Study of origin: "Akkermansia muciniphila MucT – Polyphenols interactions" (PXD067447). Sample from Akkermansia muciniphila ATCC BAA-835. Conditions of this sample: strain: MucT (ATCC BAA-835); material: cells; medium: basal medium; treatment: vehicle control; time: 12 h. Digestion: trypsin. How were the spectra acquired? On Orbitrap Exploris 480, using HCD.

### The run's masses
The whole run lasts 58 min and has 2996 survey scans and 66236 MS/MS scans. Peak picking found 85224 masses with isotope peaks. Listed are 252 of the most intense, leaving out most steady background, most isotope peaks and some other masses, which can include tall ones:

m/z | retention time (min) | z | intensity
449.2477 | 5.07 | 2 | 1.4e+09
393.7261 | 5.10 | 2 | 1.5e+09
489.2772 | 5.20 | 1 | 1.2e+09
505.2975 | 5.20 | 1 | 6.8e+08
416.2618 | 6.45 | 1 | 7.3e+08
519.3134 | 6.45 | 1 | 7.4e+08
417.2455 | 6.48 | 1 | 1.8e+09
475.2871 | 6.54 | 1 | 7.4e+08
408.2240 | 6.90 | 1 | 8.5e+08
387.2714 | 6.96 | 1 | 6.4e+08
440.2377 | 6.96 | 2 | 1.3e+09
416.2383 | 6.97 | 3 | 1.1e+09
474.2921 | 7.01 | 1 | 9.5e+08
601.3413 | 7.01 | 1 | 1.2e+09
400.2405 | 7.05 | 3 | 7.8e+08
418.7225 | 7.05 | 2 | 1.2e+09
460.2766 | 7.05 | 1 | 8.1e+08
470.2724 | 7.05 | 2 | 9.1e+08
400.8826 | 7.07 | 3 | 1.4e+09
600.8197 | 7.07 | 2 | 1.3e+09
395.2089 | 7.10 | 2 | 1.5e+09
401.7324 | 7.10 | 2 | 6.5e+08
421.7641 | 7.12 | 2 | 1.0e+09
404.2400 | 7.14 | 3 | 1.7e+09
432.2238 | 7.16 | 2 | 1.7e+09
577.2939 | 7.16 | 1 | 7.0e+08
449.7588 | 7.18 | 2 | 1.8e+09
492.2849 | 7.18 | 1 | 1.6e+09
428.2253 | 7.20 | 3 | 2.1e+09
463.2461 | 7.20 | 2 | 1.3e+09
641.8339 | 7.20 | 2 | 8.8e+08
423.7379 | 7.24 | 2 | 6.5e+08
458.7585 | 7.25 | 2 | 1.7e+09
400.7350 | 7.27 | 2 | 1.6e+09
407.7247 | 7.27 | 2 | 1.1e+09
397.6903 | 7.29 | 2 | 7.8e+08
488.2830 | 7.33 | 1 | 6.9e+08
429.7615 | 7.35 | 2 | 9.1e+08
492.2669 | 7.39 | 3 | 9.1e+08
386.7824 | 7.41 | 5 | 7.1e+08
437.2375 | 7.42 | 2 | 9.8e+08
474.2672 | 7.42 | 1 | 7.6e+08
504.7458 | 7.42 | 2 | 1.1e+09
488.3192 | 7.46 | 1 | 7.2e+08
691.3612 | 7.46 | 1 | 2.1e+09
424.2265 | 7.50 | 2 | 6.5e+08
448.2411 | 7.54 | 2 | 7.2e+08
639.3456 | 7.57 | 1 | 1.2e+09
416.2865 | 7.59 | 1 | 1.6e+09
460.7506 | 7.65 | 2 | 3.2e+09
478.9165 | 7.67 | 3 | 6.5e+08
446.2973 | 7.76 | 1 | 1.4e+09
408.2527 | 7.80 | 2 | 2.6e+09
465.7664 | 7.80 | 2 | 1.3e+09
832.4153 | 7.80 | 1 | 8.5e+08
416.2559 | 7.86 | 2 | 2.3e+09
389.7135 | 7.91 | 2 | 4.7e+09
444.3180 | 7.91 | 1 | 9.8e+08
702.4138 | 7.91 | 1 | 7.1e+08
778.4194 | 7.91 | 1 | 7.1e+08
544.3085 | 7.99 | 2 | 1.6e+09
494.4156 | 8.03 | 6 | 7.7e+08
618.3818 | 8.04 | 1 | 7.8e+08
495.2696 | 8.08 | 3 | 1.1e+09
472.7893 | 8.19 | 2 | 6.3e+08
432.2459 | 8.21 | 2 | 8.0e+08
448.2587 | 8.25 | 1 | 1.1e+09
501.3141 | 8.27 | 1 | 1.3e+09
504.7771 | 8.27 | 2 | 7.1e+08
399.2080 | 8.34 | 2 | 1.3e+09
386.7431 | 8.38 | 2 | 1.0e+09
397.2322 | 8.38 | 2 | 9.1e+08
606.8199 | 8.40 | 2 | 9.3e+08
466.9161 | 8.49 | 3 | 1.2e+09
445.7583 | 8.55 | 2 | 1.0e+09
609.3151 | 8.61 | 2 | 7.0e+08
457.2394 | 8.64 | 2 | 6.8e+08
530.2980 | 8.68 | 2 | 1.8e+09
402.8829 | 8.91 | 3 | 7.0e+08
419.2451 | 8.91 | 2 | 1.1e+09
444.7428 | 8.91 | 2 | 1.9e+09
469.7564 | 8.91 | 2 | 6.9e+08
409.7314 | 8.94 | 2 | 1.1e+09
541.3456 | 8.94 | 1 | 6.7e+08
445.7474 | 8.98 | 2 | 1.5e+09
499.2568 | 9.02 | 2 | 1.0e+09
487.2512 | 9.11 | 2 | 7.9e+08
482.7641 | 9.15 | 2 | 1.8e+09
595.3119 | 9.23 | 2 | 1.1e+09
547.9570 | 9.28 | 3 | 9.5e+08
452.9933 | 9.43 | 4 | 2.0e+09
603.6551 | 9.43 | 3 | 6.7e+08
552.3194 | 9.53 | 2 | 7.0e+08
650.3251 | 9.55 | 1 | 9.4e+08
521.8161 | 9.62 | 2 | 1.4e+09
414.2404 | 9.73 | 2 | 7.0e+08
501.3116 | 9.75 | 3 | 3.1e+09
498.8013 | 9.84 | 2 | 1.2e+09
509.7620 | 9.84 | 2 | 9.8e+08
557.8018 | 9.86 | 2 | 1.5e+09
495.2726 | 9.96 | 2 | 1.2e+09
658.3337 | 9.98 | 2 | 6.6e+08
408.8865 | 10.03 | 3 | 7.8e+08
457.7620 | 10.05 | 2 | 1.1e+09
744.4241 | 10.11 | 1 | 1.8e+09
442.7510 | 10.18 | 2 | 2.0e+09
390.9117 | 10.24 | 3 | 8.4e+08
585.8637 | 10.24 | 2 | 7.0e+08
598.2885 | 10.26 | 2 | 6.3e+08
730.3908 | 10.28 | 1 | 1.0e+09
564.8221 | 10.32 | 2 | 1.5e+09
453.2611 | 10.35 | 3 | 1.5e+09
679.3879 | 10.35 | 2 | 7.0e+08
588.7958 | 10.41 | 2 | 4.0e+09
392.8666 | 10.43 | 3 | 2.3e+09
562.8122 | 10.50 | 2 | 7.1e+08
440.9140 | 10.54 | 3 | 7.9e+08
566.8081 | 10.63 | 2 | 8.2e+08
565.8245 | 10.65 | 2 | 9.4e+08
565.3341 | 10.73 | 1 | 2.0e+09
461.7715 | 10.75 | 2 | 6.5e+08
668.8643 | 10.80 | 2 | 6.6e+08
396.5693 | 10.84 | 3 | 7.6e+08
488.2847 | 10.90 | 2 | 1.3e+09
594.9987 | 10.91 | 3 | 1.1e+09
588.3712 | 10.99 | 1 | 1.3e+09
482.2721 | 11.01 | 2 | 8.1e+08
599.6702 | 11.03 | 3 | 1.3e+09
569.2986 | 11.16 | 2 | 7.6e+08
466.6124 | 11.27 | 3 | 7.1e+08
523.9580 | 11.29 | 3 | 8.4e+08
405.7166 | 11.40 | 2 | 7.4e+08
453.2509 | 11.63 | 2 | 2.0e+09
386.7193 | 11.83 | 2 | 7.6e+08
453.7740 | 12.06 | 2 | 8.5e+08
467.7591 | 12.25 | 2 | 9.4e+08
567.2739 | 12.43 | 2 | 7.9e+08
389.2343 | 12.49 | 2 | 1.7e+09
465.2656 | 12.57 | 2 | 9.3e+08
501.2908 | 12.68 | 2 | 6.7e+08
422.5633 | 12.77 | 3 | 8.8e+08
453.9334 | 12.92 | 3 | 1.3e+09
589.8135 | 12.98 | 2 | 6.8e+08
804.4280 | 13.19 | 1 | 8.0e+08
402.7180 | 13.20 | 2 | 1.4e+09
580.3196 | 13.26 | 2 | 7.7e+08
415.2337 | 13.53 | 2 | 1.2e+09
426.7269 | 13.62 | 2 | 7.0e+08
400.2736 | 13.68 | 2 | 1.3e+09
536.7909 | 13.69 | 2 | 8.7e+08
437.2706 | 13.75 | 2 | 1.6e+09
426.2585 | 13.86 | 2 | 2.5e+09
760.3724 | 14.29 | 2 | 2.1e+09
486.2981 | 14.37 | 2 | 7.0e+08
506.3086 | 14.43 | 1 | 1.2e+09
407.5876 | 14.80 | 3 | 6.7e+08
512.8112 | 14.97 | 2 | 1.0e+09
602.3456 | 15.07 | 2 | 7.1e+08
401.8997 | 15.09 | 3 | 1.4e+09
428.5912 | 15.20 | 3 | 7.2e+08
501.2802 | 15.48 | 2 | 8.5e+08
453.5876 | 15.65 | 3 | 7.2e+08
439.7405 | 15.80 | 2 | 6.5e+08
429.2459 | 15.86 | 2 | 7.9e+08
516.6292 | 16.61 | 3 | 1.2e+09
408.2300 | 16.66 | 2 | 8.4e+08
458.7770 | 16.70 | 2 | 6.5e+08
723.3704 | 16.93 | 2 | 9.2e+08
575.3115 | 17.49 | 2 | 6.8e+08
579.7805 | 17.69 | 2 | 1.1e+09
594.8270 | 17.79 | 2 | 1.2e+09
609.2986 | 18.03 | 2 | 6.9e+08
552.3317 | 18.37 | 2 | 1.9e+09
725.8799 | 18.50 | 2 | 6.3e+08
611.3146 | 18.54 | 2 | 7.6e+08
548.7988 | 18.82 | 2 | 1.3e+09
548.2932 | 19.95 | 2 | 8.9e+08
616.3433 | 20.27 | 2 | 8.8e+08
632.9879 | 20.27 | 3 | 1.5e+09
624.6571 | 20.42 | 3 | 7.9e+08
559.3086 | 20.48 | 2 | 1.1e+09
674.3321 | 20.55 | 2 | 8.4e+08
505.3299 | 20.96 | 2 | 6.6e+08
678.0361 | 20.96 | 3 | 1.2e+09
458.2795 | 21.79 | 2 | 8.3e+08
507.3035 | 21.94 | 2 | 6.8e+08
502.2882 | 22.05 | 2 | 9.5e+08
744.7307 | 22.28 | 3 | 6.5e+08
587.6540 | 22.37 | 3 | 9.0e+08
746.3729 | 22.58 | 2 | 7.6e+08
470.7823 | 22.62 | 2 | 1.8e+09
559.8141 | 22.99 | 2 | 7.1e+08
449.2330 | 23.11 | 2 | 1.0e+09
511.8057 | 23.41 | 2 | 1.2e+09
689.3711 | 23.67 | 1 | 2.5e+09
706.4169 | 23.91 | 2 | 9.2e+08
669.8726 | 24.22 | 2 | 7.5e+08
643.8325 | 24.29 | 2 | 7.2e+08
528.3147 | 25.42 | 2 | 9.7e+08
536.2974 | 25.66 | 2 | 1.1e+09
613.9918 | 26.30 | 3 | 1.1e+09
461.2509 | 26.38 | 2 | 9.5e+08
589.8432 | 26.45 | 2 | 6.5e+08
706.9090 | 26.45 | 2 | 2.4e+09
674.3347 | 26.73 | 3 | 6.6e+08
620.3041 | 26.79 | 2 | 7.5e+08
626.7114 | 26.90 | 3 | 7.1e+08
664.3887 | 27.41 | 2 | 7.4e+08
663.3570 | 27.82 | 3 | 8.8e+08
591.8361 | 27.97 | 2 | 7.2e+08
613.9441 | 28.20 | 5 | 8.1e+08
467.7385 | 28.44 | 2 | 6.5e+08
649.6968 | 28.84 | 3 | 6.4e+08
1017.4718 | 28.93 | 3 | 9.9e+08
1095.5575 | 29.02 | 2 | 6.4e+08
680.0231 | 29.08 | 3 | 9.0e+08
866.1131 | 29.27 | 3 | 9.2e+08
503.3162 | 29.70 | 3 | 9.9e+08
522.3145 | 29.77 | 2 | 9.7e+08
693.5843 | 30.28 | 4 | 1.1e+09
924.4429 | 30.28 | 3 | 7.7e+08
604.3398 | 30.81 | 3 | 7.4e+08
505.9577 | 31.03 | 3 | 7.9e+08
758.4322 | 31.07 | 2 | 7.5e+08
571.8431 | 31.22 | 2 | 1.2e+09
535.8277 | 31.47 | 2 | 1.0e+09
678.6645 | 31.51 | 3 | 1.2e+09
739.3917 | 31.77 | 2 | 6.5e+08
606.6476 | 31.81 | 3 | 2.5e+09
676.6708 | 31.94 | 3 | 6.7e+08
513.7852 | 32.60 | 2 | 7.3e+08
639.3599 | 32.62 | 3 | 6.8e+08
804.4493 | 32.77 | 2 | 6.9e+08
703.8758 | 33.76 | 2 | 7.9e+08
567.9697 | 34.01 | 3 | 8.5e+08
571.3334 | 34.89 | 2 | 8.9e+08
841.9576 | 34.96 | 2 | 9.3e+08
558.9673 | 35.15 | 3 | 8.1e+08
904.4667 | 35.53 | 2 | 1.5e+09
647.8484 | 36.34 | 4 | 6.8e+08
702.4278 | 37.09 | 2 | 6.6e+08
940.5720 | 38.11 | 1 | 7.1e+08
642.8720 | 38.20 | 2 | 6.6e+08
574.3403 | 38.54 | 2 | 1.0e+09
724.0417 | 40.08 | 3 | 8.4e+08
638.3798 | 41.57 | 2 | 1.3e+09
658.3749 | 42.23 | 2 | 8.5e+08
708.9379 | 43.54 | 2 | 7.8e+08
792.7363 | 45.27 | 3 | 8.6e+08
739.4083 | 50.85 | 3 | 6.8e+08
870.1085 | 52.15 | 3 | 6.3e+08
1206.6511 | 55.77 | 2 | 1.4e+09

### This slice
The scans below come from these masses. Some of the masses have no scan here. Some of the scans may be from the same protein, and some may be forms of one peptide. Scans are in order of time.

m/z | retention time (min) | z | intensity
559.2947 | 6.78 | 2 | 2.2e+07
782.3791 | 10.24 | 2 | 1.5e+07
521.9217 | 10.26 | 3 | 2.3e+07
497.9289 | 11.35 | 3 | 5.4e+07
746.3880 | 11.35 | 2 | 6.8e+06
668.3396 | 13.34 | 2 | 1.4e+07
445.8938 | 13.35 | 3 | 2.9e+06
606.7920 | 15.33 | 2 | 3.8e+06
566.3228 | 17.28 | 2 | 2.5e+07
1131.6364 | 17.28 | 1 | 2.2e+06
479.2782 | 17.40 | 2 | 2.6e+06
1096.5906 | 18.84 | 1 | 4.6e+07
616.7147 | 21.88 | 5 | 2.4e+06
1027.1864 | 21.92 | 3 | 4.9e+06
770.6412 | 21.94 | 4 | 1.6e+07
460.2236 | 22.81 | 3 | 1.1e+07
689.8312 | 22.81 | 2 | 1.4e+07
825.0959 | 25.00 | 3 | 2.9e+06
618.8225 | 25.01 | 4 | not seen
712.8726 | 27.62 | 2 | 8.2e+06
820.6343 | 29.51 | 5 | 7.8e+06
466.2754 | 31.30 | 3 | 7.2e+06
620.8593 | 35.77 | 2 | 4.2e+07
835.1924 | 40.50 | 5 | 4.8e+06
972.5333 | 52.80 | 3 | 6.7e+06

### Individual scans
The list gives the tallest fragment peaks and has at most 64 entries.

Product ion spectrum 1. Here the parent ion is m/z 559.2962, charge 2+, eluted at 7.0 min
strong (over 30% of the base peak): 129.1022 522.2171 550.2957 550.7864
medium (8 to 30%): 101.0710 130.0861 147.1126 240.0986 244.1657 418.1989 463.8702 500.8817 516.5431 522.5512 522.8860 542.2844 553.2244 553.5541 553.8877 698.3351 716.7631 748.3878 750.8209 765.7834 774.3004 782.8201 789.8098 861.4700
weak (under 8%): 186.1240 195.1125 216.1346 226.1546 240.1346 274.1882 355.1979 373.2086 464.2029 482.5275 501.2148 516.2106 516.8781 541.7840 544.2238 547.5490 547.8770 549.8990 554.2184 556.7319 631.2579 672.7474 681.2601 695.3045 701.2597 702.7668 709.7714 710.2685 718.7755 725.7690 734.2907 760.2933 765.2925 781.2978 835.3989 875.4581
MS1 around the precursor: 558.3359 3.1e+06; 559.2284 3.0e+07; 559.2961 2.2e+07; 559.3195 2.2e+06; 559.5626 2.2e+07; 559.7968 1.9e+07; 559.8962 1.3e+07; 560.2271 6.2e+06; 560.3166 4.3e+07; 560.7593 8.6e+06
ID: QQLSEEQKK
Estimated confidence: strong, 90%
Annotated peaks: {"101.07": "a1", "129.10": "y1-H2O", "130.09": "y1-NH3", "147.11": "y1", "240.10": "b2-NH3", "550.30": "precursor-H2O²⁺", "550.79": "precursor-NH3²⁺", "748.39": "y6", "861.47": "y7"}

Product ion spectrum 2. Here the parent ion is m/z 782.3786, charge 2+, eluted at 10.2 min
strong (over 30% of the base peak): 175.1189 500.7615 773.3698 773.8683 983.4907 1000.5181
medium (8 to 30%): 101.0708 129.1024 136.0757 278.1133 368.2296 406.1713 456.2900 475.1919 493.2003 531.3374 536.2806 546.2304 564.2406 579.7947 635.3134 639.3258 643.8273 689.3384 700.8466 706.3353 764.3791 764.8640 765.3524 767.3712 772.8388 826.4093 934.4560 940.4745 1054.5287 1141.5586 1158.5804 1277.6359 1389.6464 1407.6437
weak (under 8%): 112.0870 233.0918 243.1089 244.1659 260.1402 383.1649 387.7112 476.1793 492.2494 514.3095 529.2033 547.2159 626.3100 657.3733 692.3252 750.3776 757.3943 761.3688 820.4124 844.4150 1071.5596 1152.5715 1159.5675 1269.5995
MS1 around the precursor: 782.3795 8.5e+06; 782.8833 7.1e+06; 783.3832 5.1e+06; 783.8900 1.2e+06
ID: YNQSAPENESLRR
Estimated confidence: very strong, 99%
Annotated peaks: {"101.07": "imm(Q)", "112.09": "imm(R-NH3)", "136.08": "imm(Y)", "175.12": "y1", "243.11": "int(NQ)", "278.11": "b2", "387.71": "y6²⁺", "406.17": "b3", "475.19": "b4-H2O", "476.18": "b4-NH3", "492.25": "y8-NH3²⁺", "493.20": "b4", "500.76": "y8²⁺", "514.31": "y4-NH3", "531.34": "y4", "536.28": "y9²⁺", "546.23": "b5-H2O", "547.22": "b5-NH3", "564.24": "b5", "579.79": "y10²⁺", "635.31": "y11-NH3²⁺", "643.83": "y11²⁺", "692.33": "y12-NH3²⁺", "700.85": "y12²⁺", "757.39": "y6-NH3", "773.37": "precursor-H2O²⁺", "773.87": "precursor-NH3²⁺", "983.49": "y8-NH3", "1000.52": "y8", "1054.53": "y9-NH3", "1071.56": "y9", "1141.56": "y10-NH3", "1158.58": "y10", "1269.60": "y11-NH3", "1389.65": "b12"}

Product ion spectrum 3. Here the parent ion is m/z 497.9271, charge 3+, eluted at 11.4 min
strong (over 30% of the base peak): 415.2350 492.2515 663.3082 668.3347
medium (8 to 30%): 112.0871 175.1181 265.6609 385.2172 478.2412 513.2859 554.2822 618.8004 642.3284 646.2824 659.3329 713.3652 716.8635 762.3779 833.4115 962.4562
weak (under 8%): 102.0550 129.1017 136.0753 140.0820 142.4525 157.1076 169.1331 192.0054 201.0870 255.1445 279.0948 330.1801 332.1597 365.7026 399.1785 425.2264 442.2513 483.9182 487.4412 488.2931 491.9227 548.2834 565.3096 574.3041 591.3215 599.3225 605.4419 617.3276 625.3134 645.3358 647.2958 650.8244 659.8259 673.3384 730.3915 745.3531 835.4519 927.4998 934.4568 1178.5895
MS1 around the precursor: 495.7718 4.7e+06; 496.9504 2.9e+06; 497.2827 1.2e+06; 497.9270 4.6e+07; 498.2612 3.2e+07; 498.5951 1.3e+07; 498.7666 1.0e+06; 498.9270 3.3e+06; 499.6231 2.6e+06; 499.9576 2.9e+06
ID: RVEYDVAEAQRR
Estimated confidence: very strong, 99%
Annotated peaks: {"102.06": "imm(E)", "112.09": "imm(R-NH3)", "136.08": "imm(Y)", "157.11": "y1-H2O", "175.12": "y1", "201.09": "int(AE)", "265.66": "y4²⁺", "279.09": "int(YD)", "330.18": "y5²⁺", "332.16": "b5²⁺", "365.70": "y6²⁺", "385.22": "b3", "415.24": "y7²⁺", "442.25": "y3-NH3", "491.92": "precursor-H2O³⁺", "492.25": "precursor-NH3³⁺", "513.29": "y4-NH3", "548.28": "b4", "554.28": "y9²⁺", "618.80": "y10²⁺", "642.33": "y5-NH3", "646.28": "b5-NH3", "650.82": "b11-NH3²⁺", "659.33": "b11²⁺", "659.83": "y11-NH3²⁺", "663.31": "b5", "668.33": "y11²⁺", "713.37": "y6-NH3", "730.39": "y6", "745.35": "b6-NH3", "762.38": "b6", "833.41": "b7", "934.46": "a8", "962.46": "b8"}

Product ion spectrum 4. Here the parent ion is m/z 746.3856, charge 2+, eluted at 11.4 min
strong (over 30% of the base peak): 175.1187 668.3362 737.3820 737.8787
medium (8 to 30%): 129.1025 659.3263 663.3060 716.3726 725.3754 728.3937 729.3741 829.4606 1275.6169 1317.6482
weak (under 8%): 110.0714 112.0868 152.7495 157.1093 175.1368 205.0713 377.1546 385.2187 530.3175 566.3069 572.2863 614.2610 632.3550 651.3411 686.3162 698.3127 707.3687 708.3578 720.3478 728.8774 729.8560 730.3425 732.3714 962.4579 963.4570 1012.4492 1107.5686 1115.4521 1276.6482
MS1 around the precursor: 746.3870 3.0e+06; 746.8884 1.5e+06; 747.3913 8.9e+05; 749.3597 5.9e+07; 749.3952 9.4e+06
Same neutral mass as scan 3, in a different charge state and at about the same time. Recurring here: that scan's b3, b5, b8, b11²⁺, y1 and y11²⁺.
ID: RVEYDVAEAQRR
Estimated confidence: strong, 90%
Annotated peaks: {"112.09": "imm(R-NH3)", "157.11": "y1-H2O", "175.12": "y1", "385.22": "b3", "530.32": "y4", "659.33": "b11²⁺", "663.31": "b5", "668.34": "y11²⁺", "737.38": "precursor-H2O²⁺", "737.88": "precursor-NH3²⁺", "829.46": "y7", "962.46": "b8", "963.46": "b8 M+1", "1107.57": "y9", "1317.65": "b11"}

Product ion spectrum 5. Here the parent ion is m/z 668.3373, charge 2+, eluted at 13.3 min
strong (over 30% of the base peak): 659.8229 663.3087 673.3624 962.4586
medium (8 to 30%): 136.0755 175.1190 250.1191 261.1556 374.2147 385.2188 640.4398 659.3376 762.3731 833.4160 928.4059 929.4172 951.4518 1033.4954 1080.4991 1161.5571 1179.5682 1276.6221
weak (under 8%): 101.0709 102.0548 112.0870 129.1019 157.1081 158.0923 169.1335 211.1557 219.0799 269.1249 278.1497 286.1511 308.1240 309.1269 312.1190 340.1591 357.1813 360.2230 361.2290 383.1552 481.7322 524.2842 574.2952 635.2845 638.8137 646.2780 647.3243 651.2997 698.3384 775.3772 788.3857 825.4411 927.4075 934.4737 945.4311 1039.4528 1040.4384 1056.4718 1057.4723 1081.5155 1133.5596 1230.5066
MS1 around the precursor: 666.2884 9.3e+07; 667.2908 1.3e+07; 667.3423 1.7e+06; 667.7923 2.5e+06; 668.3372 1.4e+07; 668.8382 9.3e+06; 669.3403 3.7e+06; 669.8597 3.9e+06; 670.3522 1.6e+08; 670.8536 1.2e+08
Against scan 4, this peptide measures about 156.10 Da lighter. Shared peaks include that scan's b3, b5, b8 and y1. Moved by the same mass: that scan's b11 to 1161.56 (b10 here), y4 to 374.21 (y3 here), y7 to 673.36 (y6 here), y9 to 951.45 (y8 here).
ID: RVEYDVAEAQR
Estimated confidence: very strong, 99%
Annotated peaks: {"101.07": "imm(Q)", "102.05": "imm(E)", "112.09": "imm(R-NH3)", "136.08": "imm(Y)", "157.11": "y1-H2O", "158.09": "y1-NH3", "175.12": "y1", "286.15": "y2-NH3", "374.21": "y3", "385.22": "b3", "481.73": "b8²⁺", "574.30": "y5", "646.28": "b5-NH3", "659.34": "precursor-H2O²⁺", "659.82": "precursor-NH3²⁺", "663.31": "b5", "673.36": "y6", "762.37": "b6", "788.39": "y7", "833.42": "b7", "945.43": "b8-NH3", "951.45": "y8", "962.46": "b8", "1033.50": "b9", "1080.50": "y9", "1133.56": "a10", "1161.56": "b10", "1179.57": "y10"}

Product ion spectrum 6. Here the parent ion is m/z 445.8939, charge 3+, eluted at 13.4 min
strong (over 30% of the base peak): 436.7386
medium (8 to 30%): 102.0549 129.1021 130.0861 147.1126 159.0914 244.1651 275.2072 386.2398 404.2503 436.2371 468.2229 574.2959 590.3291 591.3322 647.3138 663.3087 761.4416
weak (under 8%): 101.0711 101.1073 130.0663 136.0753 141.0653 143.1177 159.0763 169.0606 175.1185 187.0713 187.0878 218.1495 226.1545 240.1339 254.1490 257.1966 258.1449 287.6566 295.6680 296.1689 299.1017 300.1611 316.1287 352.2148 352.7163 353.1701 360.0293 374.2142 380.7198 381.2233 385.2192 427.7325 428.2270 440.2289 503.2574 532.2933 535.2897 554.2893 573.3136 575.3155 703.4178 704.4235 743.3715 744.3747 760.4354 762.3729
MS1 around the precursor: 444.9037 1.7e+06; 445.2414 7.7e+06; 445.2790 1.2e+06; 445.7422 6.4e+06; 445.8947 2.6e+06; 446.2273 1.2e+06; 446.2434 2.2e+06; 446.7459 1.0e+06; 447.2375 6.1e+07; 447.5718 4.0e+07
Same neutral mass as scan 5, in a different charge state and at about the same time. Recurring here: that scan's b3, b5, b6, y1, y3 and y5.
ID: RVEYDVAEAQR
Estimated confidence: strong, 90%
Annotated peaks: {"101.07": "imm(Q)", "102.05": "imm(E)", "136.08": "imm(Y)", "175.12": "y1", "374.21": "y3", "385.22": "b3", "503.26": "y4", "574.30": "y5", "663.31": "b5", "744.37": "b6-H2O", "762.37": "b6"}
Probably co-isolated: EGLWEKK, 2+, precursor 445.24. Ions: y1 147.11, b2 187.07, y2 275.21, y3 404.25, y4 590.33, y5 703.42, b6 743.37, y6 760.44

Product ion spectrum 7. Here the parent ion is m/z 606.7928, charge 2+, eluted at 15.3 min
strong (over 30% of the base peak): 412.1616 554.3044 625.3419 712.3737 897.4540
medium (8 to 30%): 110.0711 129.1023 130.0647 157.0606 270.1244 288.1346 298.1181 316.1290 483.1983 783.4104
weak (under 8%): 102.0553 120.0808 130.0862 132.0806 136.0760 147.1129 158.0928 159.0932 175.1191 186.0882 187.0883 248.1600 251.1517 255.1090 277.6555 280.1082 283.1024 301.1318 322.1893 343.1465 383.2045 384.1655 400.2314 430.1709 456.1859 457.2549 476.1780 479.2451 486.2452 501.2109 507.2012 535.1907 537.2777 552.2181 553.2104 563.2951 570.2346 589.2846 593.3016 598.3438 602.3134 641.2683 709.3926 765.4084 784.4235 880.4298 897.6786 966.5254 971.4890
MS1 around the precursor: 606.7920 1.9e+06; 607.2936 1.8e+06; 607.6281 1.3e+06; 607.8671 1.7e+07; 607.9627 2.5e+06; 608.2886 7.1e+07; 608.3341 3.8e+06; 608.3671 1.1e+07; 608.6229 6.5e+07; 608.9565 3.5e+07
ID: EWNASAPGPQR
Estimated confidence: very strong, 99%
Annotated peaks: {"102.06": "a1", "158.09": "y1-NH3", "159.09": "imm(W)", "175.12": "y1", "186.09": "int(NA)", "277.66": "y5²⁺", "288.13": "a2", "298.12": "b2-H2O", "301.13": "int(WN)", "316.13": "b2", "383.20": "y3-NH3", "400.23": "y3", "412.16": "b3-H2O", "430.17": "b3", "457.25": "y4", "483.20": "b4-H2O", "501.21": "b4", "537.28": "y5-NH3", "554.30": "y5", "570.23": "b5-H2O", "625.34": "y6", "641.27": "b6-H2O", "712.37": "y7", "783.41": "y8", "880.43": "y9-NH3", "897.45": "y9"}

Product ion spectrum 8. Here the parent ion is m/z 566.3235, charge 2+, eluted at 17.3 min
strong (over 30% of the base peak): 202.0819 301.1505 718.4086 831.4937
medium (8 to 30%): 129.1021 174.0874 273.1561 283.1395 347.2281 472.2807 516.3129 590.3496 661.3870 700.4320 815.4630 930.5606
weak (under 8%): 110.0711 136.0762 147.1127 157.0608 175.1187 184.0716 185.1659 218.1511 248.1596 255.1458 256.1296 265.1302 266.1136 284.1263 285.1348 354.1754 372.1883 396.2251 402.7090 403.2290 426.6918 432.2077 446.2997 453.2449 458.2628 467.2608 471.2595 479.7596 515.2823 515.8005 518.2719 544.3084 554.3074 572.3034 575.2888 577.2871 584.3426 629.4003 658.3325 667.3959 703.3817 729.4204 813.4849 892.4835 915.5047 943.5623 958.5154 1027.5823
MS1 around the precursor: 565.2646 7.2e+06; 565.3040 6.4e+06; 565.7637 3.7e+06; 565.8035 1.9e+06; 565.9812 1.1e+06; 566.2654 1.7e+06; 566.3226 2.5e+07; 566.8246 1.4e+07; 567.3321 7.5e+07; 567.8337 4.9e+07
ID: NSVIGAGSVVTK
Estimated confidence: very strong, 99%
Annotated peaks: {"129.10": "y1-H2O", "147.11": "y1", "174.09": "a2", "184.07": "b2-H2O", "202.08": "b2", "248.16": "y2", "273.16": "a3", "283.14": "b3-H2O", "284.13": "b3-NH3", "301.15": "b3", "347.23": "y3", "396.23": "b4-H2O", "446.30": "y4", "453.24": "b5-H2O", "471.26": "b5", "590.35": "y6", "661.39": "y7", "718.41": "y8", "813.48": "y9-H2O", "831.49": "y9", "930.56": "y10"}

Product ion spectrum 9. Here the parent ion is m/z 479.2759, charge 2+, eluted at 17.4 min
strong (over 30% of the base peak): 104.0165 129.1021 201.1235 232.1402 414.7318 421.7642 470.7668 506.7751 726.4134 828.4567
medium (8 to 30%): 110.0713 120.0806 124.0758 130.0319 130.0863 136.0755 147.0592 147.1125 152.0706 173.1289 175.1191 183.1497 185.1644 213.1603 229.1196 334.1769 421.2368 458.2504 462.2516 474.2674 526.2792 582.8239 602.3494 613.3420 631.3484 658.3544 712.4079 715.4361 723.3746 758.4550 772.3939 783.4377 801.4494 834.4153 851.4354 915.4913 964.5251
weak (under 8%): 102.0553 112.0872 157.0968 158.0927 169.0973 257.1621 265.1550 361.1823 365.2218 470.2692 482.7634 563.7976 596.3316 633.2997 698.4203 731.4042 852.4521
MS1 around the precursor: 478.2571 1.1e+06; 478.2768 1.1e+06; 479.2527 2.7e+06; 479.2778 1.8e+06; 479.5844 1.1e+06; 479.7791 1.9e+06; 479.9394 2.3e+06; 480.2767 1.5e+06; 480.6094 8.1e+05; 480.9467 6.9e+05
ID: DLVRLEGR
Estimated confidence: very strong, 99%
Annotated peaks: {"102.06": "imm(E)", "112.09": "imm(R-NH3)", "158.09": "y1-NH3", "175.12": "y1", "201.12": "a2", "229.12": "b2", "232.14": "y2", "361.18": "y3", "365.22": "y6²⁺", "421.76": "y7²⁺", "470.27": "precursor-H2O²⁺", "470.77": "precursor-NH3²⁺", "474.27": "y4", "613.34": "y5-NH3", "698.42": "a6", "712.41": "y6-NH3", "726.41": "b6", "783.44": "b7"}

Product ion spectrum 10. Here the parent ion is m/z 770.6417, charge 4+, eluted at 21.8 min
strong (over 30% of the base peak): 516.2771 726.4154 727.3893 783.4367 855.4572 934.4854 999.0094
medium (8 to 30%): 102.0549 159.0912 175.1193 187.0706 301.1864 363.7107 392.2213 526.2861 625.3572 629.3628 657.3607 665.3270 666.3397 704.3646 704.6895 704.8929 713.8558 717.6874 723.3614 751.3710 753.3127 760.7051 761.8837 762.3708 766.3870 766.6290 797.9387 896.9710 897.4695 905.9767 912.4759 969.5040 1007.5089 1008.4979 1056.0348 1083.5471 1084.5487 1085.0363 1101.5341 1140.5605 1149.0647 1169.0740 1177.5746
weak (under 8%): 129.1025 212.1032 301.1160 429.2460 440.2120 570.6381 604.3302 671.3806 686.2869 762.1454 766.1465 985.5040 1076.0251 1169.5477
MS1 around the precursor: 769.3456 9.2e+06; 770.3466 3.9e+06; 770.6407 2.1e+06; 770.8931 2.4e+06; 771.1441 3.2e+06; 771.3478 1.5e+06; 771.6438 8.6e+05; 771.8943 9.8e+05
ID: VVRPVTEKDREVWDTGENGEGPLSQGPK
Estimated confidence: very strong, 99%
Annotated peaks: {"102.05": "imm(E)", "129.10": "y1-H2O", "159.09": "imm(W)", "187.07": "int(GE)", "301.12": "int(GEN)", "301.19": "y3", "363.71": "y7²⁺", "392.22": "y8²⁺", "429.25": "y4", "516.28": "y5", "570.64": "b14³⁺", "604.33": "b15³⁺", "629.36": "y6", "666.34": "b17³⁺", "704.36": "b18³⁺", "704.89": "b12²⁺", "723.36": "b19³⁺", "726.42": "y7", "766.15": "precursor-H2O⁴⁺", "766.39": "b20³⁺", "783.44": "y8", "797.94": "b13²⁺", "855.46": "b14²⁺", "896.97": "b15-H2O²⁺", "897.47": "b15-NH3²⁺", "905.98": "b15²⁺", "912.48": "y9", "934.49": "b16²⁺", "969.50": "y10", "999.01": "b17²⁺", "1056.03": "b18²⁺", "1076.03": "b19-NH3²⁺", "1083.55": "y11", "1084.55": "b19²⁺", "1140.56": "b20-NH3²⁺", "1149.06": "b20²⁺", "1169.07": "b21-NH3²⁺", "1177.57": "b21²⁺"}

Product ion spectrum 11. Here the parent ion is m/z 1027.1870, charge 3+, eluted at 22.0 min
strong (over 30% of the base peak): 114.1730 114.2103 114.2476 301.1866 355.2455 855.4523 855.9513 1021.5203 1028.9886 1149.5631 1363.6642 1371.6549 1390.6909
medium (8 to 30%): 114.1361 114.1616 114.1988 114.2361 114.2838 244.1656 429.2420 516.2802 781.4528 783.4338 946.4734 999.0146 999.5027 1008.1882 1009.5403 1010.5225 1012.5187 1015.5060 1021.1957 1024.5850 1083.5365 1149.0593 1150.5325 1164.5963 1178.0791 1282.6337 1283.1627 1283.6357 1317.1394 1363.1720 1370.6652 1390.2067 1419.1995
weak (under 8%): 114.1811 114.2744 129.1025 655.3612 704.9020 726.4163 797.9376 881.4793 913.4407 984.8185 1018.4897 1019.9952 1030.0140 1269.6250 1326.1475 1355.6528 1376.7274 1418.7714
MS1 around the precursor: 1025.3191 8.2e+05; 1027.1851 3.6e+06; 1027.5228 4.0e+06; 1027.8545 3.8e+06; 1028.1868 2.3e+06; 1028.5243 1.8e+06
Same neutral mass as scan 10, at another charge and at about the same time. Shared peaks include that scan's b17²⁺, b20²⁺, y3, y4, y5, y7, y8 and y11.
ID: VVRPVTEKDREVWDTGENGEGPLSQGPK
Estimated confidence: very strong, 99%
Annotated peaks: {"129.10": "y1-H2O", "244.17": "y2", "301.19": "y3", "355.25": "b3", "429.24": "y4", "516.28": "y5", "655.36": "b11²⁺", "704.90": "b12²⁺", "726.42": "y7", "781.45": "b7", "783.43": "y8", "797.94": "b13²⁺", "855.45": "b14²⁺", "855.95": "b14²⁺ M+1", "999.01": "b17²⁺", "1020.00": "y19-NH3²⁺", "1021.20": "precursor-H2O³⁺", "1021.52": "precursor-NH3³⁺", "1024.59": "b9", "1083.54": "y11", "1149.06": "b20²⁺", "1149.56": "b20²⁺ M+1", "1269.63": "y13", "1282.63": "b23²⁺", "1317.14": "b24-H2O²⁺", "1326.15": "b24²⁺", "1363.17": "y25²⁺", "1370.67": "y14", "1390.21": "b25²⁺"}

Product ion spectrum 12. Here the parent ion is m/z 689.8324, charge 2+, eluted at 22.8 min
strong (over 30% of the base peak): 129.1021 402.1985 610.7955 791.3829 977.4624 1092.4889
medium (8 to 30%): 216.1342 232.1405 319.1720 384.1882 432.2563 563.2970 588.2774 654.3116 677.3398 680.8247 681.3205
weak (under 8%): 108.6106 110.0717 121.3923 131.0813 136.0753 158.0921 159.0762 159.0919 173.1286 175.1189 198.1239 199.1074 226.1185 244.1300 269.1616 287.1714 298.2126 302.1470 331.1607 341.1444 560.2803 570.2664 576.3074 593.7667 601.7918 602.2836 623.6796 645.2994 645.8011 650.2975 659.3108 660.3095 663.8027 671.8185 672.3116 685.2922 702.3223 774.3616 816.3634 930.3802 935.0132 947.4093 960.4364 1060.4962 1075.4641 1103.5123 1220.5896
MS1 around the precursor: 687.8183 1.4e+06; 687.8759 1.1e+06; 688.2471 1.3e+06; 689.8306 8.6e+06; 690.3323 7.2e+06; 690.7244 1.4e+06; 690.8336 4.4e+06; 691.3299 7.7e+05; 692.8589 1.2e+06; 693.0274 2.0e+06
ID: ASKDWNNMLSGR
Estimated confidence: very strong, 99%
Annotated peaks: {"131.08": "a2", "158.09": "y1-NH3", "159.08": "b2", "159.09": "imm(W)", "175.12": "y1", "198.12": "int(SK-H2O)", "216.13": "int(SK)", "232.14": "y2", "244.13": "int(KD)", "269.16": "b3-H2O", "287.17": "b3", "302.15": "y3-NH3", "319.17": "y3", "331.16": "int(SKD)", "384.19": "b4-H2O", "402.20": "b4", "432.26": "y4", "560.28": "a5", "563.30": "y5", "570.27": "b5-H2O", "588.28": "b5", "593.77": "b11-H2O²⁺", "601.79": "y10-H2O²⁺", "602.28": "y10-NH3²⁺", "610.80": "y10²⁺", "645.80": "y11-NH3²⁺", "654.31": "y11²⁺", "660.31": "y6-NH3", "677.34": "y6", "680.82": "precursor-H2O²⁺", "681.32": "precursor-NH3²⁺", "685.29": "b6-NH3", "702.32": "b6", "774.36": "y7-NH3", "791.38": "y7", "816.36": "b7", "930.38": "b8-NH3", "947.41": "b8", "960.44": "y8-NH3", "977.46": "y8", "1060.50": "b9", "1075.46": "y9-NH3", "1092.49": "y9", "1220.59": "y10"}

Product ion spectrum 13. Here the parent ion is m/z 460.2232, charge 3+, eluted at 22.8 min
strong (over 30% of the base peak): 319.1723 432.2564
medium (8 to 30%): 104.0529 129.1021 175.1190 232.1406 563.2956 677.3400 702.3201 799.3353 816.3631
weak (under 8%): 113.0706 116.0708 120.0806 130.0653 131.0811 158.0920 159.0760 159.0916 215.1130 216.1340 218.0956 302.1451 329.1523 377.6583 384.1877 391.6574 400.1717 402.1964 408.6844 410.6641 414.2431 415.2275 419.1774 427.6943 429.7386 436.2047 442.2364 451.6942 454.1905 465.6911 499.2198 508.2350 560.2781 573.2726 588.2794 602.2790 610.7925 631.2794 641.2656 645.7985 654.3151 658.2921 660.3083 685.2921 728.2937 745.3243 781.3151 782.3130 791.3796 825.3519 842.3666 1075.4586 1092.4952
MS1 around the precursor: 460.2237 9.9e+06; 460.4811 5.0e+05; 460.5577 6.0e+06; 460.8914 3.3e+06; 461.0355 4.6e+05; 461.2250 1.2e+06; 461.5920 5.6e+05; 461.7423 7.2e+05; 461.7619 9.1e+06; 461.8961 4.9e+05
The same neutral mass as scan 12, in a different charge state and at about the same time. Shared peaks include scan 12's y3, y4, y5, y6, y7, y9, y10²⁺ and y11²⁺.
ID: ASKDWNNMLSGR
Estimated confidence: very strong, 99%
Annotated peaks: {"104.05": "imm(M)", "131.08": "a2", "158.09": "y1-NH3", "159.08": "b2", "159.09": "imm(W)", "175.12": "y1", "215.11": "y2-NH3", "216.13": "int(SK)", "232.14": "y2", "302.15": "y3-NH3", "319.17": "y3", "384.19": "b4-H2O", "400.17": "b7-NH3²⁺", "402.20": "b4", "408.68": "b7²⁺", "414.24": "y4-H2O", "415.23": "y4-NH3", "432.26": "y4", "465.69": "b8-NH3²⁺", "560.28": "a5", "563.30": "y5", "588.28": "b5", "602.28": "y10-NH3²⁺", "610.79": "y10²⁺", "645.80": "y11-NH3²⁺", "654.32": "y11²⁺", "660.31": "y6-NH3", "677.34": "y6", "685.29": "b6-NH3", "702.32": "b6", "791.38": "y7", "799.34": "b7-NH3", "816.36": "b7", "1075.46": "y9-NH3", "1092.50": "y9"}

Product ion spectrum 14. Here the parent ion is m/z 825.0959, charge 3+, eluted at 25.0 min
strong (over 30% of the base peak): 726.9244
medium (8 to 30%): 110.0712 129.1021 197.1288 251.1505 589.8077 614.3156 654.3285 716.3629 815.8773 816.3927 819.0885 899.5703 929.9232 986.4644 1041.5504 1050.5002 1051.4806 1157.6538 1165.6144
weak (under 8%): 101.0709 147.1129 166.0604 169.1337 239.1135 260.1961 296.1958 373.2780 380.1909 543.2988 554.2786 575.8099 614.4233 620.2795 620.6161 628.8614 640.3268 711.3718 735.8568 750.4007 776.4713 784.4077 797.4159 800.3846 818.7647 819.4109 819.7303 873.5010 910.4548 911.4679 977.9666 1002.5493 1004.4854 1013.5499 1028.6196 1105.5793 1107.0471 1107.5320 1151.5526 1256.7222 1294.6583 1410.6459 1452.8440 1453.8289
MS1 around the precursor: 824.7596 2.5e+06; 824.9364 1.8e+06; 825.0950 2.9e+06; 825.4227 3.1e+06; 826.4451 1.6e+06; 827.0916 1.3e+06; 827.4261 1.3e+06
ID: TFIRHEGSIHEYESGDIQLLK via the M+1 peak
Estimated confidence: very strong, 99%
Annotated peaks: {"101.07": "imm(Q)", "110.07": "imm(H)", "129.10": "y1-H2O", "147.11": "y1", "260.20": "y2", "373.28": "y3", "380.19": "int(IHE)", "589.81": "b10²⁺", "614.42": "y5", "654.33": "b11²⁺", "716.36": "y12²⁺", "735.86": "b12²⁺", "784.41": "b6", "800.38": "b13²⁺", "818.76": "precursor-H2O³⁺", "819.09": "precursor-NH3³⁺", "873.50": "y8", "910.45": "b8-H2O", "929.92": "b16²⁺", "977.97": "y17²⁺", "986.46": "b17²⁺", "1002.55": "y9", "1013.55": "a9", "1041.55": "b9", "1050.50": "b18²⁺", "1107.05": "b19²⁺", "1165.61": "y10", "1294.66": "y11"}

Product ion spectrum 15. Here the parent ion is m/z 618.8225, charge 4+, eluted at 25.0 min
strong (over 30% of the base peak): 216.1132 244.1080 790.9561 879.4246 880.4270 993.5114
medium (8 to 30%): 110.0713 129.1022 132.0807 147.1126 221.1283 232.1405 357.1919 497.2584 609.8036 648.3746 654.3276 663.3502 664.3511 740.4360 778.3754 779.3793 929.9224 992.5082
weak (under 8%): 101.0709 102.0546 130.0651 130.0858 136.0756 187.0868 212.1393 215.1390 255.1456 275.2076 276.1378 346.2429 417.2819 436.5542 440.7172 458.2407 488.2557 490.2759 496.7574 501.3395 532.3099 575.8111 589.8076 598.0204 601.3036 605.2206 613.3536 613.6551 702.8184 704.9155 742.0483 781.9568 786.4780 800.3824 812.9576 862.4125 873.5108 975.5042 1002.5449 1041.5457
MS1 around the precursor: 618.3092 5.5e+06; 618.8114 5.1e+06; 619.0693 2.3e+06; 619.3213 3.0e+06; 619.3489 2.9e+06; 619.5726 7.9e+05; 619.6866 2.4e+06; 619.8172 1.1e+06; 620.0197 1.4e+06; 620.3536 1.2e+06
ID: TFIRHEGSIHEYESGDIQLLK
Estimated confidence: strong, 90%
Annotated peaks: {"101.07": "imm(Q)", "102.05": "imm(E)", "110.07": "imm(H)", "129.10": "y1-H2O", "130.09": "y1-NH3", "136.08": "imm(Y)", "147.11": "y1", "221.13": "a2", "436.55": "b11³⁺", "501.34": "y4", "589.81": "b10²⁺", "654.33": "b11²⁺", "742.05": "y19³⁺", "786.48": "y7", "800.38": "b13²⁺", "873.51": "y8", "929.92": "b16²⁺", "1002.54": "y9", "1041.55": "b9"}

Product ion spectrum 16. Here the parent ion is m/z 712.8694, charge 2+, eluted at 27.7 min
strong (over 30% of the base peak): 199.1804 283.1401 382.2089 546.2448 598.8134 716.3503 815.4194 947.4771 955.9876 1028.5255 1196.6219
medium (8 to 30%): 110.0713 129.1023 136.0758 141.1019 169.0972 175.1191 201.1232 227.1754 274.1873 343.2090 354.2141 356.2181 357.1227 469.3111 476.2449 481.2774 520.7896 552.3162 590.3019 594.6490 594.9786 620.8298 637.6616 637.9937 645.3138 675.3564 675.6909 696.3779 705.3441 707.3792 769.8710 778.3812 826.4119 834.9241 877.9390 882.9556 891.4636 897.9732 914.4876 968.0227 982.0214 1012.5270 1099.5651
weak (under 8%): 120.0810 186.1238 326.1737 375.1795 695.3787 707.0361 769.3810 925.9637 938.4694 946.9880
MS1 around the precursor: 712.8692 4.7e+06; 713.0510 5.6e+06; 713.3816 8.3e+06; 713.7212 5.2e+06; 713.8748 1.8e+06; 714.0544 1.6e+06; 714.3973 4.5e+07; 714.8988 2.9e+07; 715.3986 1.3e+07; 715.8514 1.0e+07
ID: DIPANVVAVGNPCR
Estimated confidence: very strong, 99%
Annotated peaks: {"175.12": "y1", "201.12": "a2", "283.14": "int(PAN)", "326.17": "b3", "375.18": "y3", "382.21": "int(PANV)", "481.28": "int(PANVV)", "546.24": "y5", "552.32": "int(PANVVA)", "590.30": "y12-NH3²⁺", "598.81": "y12²⁺", "645.31": "y6", "716.35": "y7", "815.42": "y8", "914.49": "y9", "1028.53": "y10", "1099.57": "y11", "1196.62": "y12"}

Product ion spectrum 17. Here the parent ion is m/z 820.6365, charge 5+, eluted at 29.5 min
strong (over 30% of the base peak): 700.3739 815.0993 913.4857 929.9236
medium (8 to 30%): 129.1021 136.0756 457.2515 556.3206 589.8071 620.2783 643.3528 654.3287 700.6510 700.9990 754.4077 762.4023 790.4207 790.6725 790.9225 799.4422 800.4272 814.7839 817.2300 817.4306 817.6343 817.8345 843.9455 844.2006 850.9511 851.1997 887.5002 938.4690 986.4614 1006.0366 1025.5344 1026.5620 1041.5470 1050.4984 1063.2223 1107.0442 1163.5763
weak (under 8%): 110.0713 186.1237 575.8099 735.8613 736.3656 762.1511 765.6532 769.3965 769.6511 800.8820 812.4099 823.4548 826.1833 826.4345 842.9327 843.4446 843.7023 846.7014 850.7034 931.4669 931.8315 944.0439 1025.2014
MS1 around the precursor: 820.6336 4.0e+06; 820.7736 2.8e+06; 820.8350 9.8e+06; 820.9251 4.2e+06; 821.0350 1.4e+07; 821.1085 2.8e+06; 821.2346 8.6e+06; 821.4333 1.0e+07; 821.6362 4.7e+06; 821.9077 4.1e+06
Relative to scan 15, this peptide measures about 1626.89 Da heavier. Recurring here: scan 15's b9, b10²⁺, b11²⁺ and b16²⁺.
ID: TFIRHEGSIHEYESGDIQLLKTNKYLINVGSVGQPR
Estimated confidence: strong, 90%
Annotated peaks: {"110.07": "imm(H)", "136.08": "imm(Y)", "457.25": "y4", "556.32": "y5", "589.81": "b10²⁺", "620.28": "b16³⁺", "643.35": "y6", "654.33": "b11²⁺", "700.37": "y7", "735.86": "b12²⁺", "736.37": "b12²⁺ M+1", "799.44": "y8", "800.43": "y35⁵⁺", "817.23": "precursor-NH3⁵⁺", "817.43": "precursor-NH3⁵⁺ M+1", "817.63": "precursor-NH3⁵⁺ M+2", "817.83": "precursor-NH3⁵⁺ M+3", "823.45": "y15²⁺", "887.50": "y16²⁺", "913.49": "y9", "929.92": "b16²⁺", "944.04": "y17²⁺", "986.46": "b17²⁺", "1025.20": "b26³⁺", "1025.53": "precursor⁴⁺", "1026.56": "y10", "1041.55": "b9", "1050.50": "b18²⁺", "1107.04": "b19²⁺", "1163.58": "b20²⁺"}

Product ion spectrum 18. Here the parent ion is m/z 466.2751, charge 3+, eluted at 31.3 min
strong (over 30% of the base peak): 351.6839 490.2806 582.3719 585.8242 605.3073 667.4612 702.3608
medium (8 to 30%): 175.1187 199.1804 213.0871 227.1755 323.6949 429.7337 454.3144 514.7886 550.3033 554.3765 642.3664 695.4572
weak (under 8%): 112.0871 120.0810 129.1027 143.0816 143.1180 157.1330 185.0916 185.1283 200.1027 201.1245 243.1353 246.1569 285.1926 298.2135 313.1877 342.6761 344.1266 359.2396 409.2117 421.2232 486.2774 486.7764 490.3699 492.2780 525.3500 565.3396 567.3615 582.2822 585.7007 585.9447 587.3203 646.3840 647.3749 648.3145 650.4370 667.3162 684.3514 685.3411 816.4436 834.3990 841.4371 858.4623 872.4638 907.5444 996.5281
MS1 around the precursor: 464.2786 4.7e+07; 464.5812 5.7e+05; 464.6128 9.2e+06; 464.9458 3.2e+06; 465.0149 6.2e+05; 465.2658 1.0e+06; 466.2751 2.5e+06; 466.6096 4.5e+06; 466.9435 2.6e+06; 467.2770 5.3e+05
ID: RILAAGLPDMLAR
Estimated confidence: very strong, 98%
Annotated peaks: {"112.09": "imm(R-NH3)", "143.08": "int(AA)", "157.13": "int(LA-CO)", "175.12": "y1", "185.09": "int(PD-CO)", "185.13": "int(LA)", "199.18": "int(IL-CO)", "200.10": "int(AAG)", "213.09": "int(PD)", "227.18": "int(IL)", "246.16": "y2", "298.21": "int(ILA)", "313.19": "int(LAAG)", "342.68": "y6-H2O²⁺", "344.13": "int(PDM)", "351.68": "y6²⁺", "359.24": "y3", "454.31": "b4", "490.28": "y4", "525.35": "b5", "554.38": "a6", "565.34": "b6-NH3", "582.37": "b6", "605.31": "y5", "667.46": "a7", "684.35": "y6-H2O", "695.46": "b7", "702.36": "y6", "872.46": "y8", "907.54": "b9", "996.53": "y10-H2O"}

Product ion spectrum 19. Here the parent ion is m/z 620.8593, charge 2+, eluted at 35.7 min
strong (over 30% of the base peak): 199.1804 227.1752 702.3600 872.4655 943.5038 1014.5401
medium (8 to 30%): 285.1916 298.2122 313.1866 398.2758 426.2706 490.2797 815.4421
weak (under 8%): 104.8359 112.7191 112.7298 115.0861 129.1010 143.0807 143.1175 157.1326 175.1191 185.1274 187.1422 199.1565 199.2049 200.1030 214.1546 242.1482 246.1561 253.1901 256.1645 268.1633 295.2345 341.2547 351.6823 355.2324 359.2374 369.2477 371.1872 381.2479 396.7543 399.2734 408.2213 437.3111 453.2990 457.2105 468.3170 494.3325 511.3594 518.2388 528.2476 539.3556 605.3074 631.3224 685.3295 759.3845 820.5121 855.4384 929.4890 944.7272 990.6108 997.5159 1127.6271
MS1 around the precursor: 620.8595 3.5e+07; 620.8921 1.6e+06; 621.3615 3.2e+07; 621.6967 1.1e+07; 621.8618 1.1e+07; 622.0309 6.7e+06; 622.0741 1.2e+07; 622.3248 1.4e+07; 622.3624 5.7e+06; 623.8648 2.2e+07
Against scan 18, this peptide measures about 156.10 Da lighter. Recurring here: scan 18's y1, y2, y3, y4, y5, y6, y6²⁺ and y8. Shifted by that mass: scan 18's b4 to 298.21 (b3 here), b5 to 369.25 (b4 here), b6 to 426.27 (b5 here), b7 to 539.36 (b6 here).
ID: ILAAGLPDMLAR
Estimated confidence: very strong, 99%
Annotated peaks: {"115.09": "int(AA-CO)", "143.08": "int(AA)", "157.13": "int(LA-CO)", "175.12": "y1", "185.13": "int(LA)", "199.18": "a2", "200.10": "int(AAG)", "227.18": "b2", "242.15": "int(AGL)", "246.16": "y2", "256.16": "int(LAA)", "268.16": "int(GLP)", "298.21": "b3", "313.19": "int(LAAG)", "341.25": "a4", "351.68": "y6²⁺", "359.24": "y3", "369.25": "b4", "398.28": "a5", "408.22": "y7²⁺", "426.27": "b5", "457.21": "int(LPDM)", "490.28": "y4", "511.36": "a6", "528.25": "int(PDMLA)", "539.36": "b6", "605.31": "y5", "685.33": "y6-NH3", "702.36": "y6", "815.44": "y7", "855.44": "y8-NH3", "872.47": "y8", "943.50": "y9", "997.52": "y10-NH3", "1014.54": "y10", "1127.63": "y11"}
Probably co-isolated: TLKHGLGLLGIQLPDRM, 3+, precursor 621.36. Ions: y4 518.24, y5 631.32, y6 759.38, y8 929.49, b10 990.61

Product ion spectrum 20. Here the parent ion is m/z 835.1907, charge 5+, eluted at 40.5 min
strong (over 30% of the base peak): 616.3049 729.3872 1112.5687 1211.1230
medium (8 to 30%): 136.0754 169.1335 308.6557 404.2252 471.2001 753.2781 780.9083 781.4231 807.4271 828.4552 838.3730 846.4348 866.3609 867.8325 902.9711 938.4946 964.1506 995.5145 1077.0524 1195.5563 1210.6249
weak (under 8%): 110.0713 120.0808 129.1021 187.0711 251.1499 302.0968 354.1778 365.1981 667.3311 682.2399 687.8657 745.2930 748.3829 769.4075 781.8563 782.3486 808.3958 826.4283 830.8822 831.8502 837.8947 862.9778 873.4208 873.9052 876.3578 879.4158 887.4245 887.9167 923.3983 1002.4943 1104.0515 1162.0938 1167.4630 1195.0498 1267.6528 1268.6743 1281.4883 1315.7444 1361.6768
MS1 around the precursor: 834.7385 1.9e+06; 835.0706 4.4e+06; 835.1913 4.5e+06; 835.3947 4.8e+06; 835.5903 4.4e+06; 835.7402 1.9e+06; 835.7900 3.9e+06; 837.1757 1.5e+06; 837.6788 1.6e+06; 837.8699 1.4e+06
ID: GNHDEEAIGEDNPAGMNPVAYNALMWTRQQLSEEQKK via the M+1 peak
Estimated confidence: strong, 95%
Annotated peaks: {"110.07": "imm(H)", "129.10": "y1-H2O", "136.08": "imm(Y)", "187.07": "int(GE)", "302.10": "int(GED)", "471.20": "int(PAGMN)", "682.24": "b6", "687.87": "y11²⁺", "745.29": "b15-NH3²⁺", "748.38": "y6", "753.28": "b7", "780.91": "y12²⁺", "807.43": "y20³⁺", "838.37": "a8", "846.43": "y13²⁺", "866.36": "b8", "867.83": "b17-NH3²⁺", "876.36": "b17²⁺", "902.97": "y14²⁺", "923.40": "b9", "938.49": "y15²⁺", "964.15": "y25³⁺", "995.51": "y16²⁺", "1077.05": "y17²⁺", "1104.05": "y18-NH3²⁺", "1112.57": "y18²⁺", "1162.09": "y19²⁺", "1167.46": "b11", "1210.62": "y20²⁺", "1211.12": "y20²⁺ M+1", "1267.65": "y21²⁺", "1281.49": "b12", "1361.68": "y23²⁺"}

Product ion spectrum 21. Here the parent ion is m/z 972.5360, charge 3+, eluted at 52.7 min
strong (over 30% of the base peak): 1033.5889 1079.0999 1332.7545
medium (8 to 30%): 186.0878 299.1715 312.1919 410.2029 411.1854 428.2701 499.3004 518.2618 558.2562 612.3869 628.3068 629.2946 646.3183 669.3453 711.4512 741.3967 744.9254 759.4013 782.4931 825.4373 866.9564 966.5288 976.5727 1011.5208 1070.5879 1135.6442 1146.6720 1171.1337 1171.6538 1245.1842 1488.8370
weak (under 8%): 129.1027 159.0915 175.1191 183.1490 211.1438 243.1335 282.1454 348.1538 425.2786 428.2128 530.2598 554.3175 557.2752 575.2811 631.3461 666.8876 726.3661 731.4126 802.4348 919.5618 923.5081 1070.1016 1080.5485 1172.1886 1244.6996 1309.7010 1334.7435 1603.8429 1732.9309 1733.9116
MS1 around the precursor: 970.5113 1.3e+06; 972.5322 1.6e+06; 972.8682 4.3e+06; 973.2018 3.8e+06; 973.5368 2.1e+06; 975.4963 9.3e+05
ID: QGLEFALPITIEDGVWIGGHAVIAPGVR
Estimated confidence: very strong, 99%
Annotated peaks: {"159.09": "imm(W)", "175.12": "y1", "183.15": "int(LP-CO)", "186.09": "b2", "211.14": "int(LP)", "243.13": "int(LE)", "282.15": "b3-NH3", "299.17": "b3", "312.19": "int(PIT)", "348.15": "int(EFA)", "410.20": "b4-H2O", "411.19": "b4-NH3", "425.28": "int(LPIT)", "428.21": "b4", "428.27": "y4", "499.30": "y5", "554.32": "int(PITIE)", "557.28": "b5-H2O", "558.26": "b5-NH3", "575.28": "b5", "612.39": "y6", "628.31": "b6-H2O", "629.29": "b6-NH3", "646.32": "b6", "666.89": "y13²⁺", "669.35": "int(PITIED)", "711.45": "y7", "731.41": "a7", "741.40": "b7-H2O", "744.93": "y15²⁺", "759.40": "b7", "782.49": "y8", "802.43": "y16²⁺", "866.96": "y17²⁺", "919.56": "y9", "923.51": "y18²⁺", "966.53": "precursor-H2O³⁺", "976.57": "y10", "1033.59": "y11", "1070.10": "y21-H2O²⁺", "1070.59": "b10", "1079.10": "y21²⁺", "1135.64": "y22²⁺", "1146.67": "y12", "1171.13": "y23²⁺", "1244.70": "y24²⁺", "1332.75": "y13", "1488.84": "y15", "1603.84": "y16", "1732.93": "y17"}

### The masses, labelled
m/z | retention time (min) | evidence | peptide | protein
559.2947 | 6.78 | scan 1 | QQLSEEQKK | Metallophosphoesterase (B2UN59)
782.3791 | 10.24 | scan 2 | YNQSAPENESLRR | Acetyltransferase (B2UNB1)
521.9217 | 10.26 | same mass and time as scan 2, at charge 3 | YNQSAPENESLRR | Acetyltransferase (B2UNB1)
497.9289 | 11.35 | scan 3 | RVEYDVAEAQRR | Metallophosphoesterase (B2UN59)
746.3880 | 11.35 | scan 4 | RVEYDVAEAQRR | Metallophosphoesterase (B2UN59)
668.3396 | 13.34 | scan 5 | RVEYDVAEAQR | Metallophosphoesterase (B2UN59)
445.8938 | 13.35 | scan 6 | RVEYDVAEAQR | Metallophosphoesterase (B2UN59)
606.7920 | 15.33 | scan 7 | EWNASAPGPQR | Acyl-CoA synthetase (AMP-forming)/AMP-acid ligase II-like protein (B2UPU0)
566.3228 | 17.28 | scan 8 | NSVIGAGSVVTK | Acetyltransferase (B2UNB1)
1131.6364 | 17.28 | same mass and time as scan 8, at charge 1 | NSVIGAGSVVTK | Acetyltransferase (B2UNB1)
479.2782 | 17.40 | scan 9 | DLVRLEGR | Acyl-CoA synthetase (AMP-forming)/AMP-acid ligase II-like protein (B2UPU0)
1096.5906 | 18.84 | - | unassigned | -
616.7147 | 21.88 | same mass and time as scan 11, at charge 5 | VVRPVTEKDREVWDTGENGEGPLSQGPK | Acetyltransferase (B2UNB1)
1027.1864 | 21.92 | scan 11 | VVRPVTEKDREVWDTGENGEGPLSQGPK | Acetyltransferase (B2UNB1)
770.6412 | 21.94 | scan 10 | VVRPVTEKDREVWDTGENGEGPLSQGPK | Acetyltransferase (B2UNB1)
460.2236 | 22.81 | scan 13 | ASKDWNNMLSGR | Acetyltransferase (B2UNB1)
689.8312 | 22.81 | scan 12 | ASKDWNNMLSGR | Acetyltransferase (B2UNB1)
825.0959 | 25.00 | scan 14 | TFIRHEGSIHEYESGDIQLLK via the M+1 peak | Metallophosphoesterase (B2UN59)
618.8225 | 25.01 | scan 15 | TFIRHEGSIHEYESGDIQLLK | Metallophosphoesterase (B2UN59)
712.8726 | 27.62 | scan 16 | DIPANVVAVGNPCR | Acetyltransferase (B2UNB1)
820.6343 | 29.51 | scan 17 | TFIRHEGSIHEYESGDIQLLKTNKYLINVGSVGQPR | Metallophosphoesterase (B2UN59)
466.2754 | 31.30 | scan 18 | RILAAGLPDMLAR | Metallophosphoesterase (B2UN59)
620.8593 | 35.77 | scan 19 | ILAAGLPDMLAR | Metallophosphoesterase (B2UN59)
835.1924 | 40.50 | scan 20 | GNHDEEAIGEDNPAGMNPVAYNALMWTRQQLSEEQKK via the M+1 peak | Metallophosphoesterase (B2UN59)
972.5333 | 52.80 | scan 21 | QGLEFALPITIEDGVWIGGHAVIAPGVR | Acetyltransferase (B2UNB1)

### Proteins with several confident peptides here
- Scans 1, 3, 4, 5, 6, 14, 15, 17, 18, 19 and 20: 8 peptides of Metallophosphoesterase (Amuc_1856, B2UN59). These scans cover residues 69-105, 166-201 and 223-246 of its 252 residues.
- Scans 2, 8, 10, 11, 12, 13, 16 and 21: 6 peptides of Acetyltransferase (Amuc_0384, B2UNB1). These scans cover residues 2-13, 36-48, 124-151 and 155-208 of its 213 residues.
- Scans 7 and 9: 2 peptides of Acyl-CoA synthetase (AMP-forming)/AMP-acid ligase II-like protein (Amuc_2161, B2UPU0). These scans cover residues 257-264 and 329-339 of its 376 residues.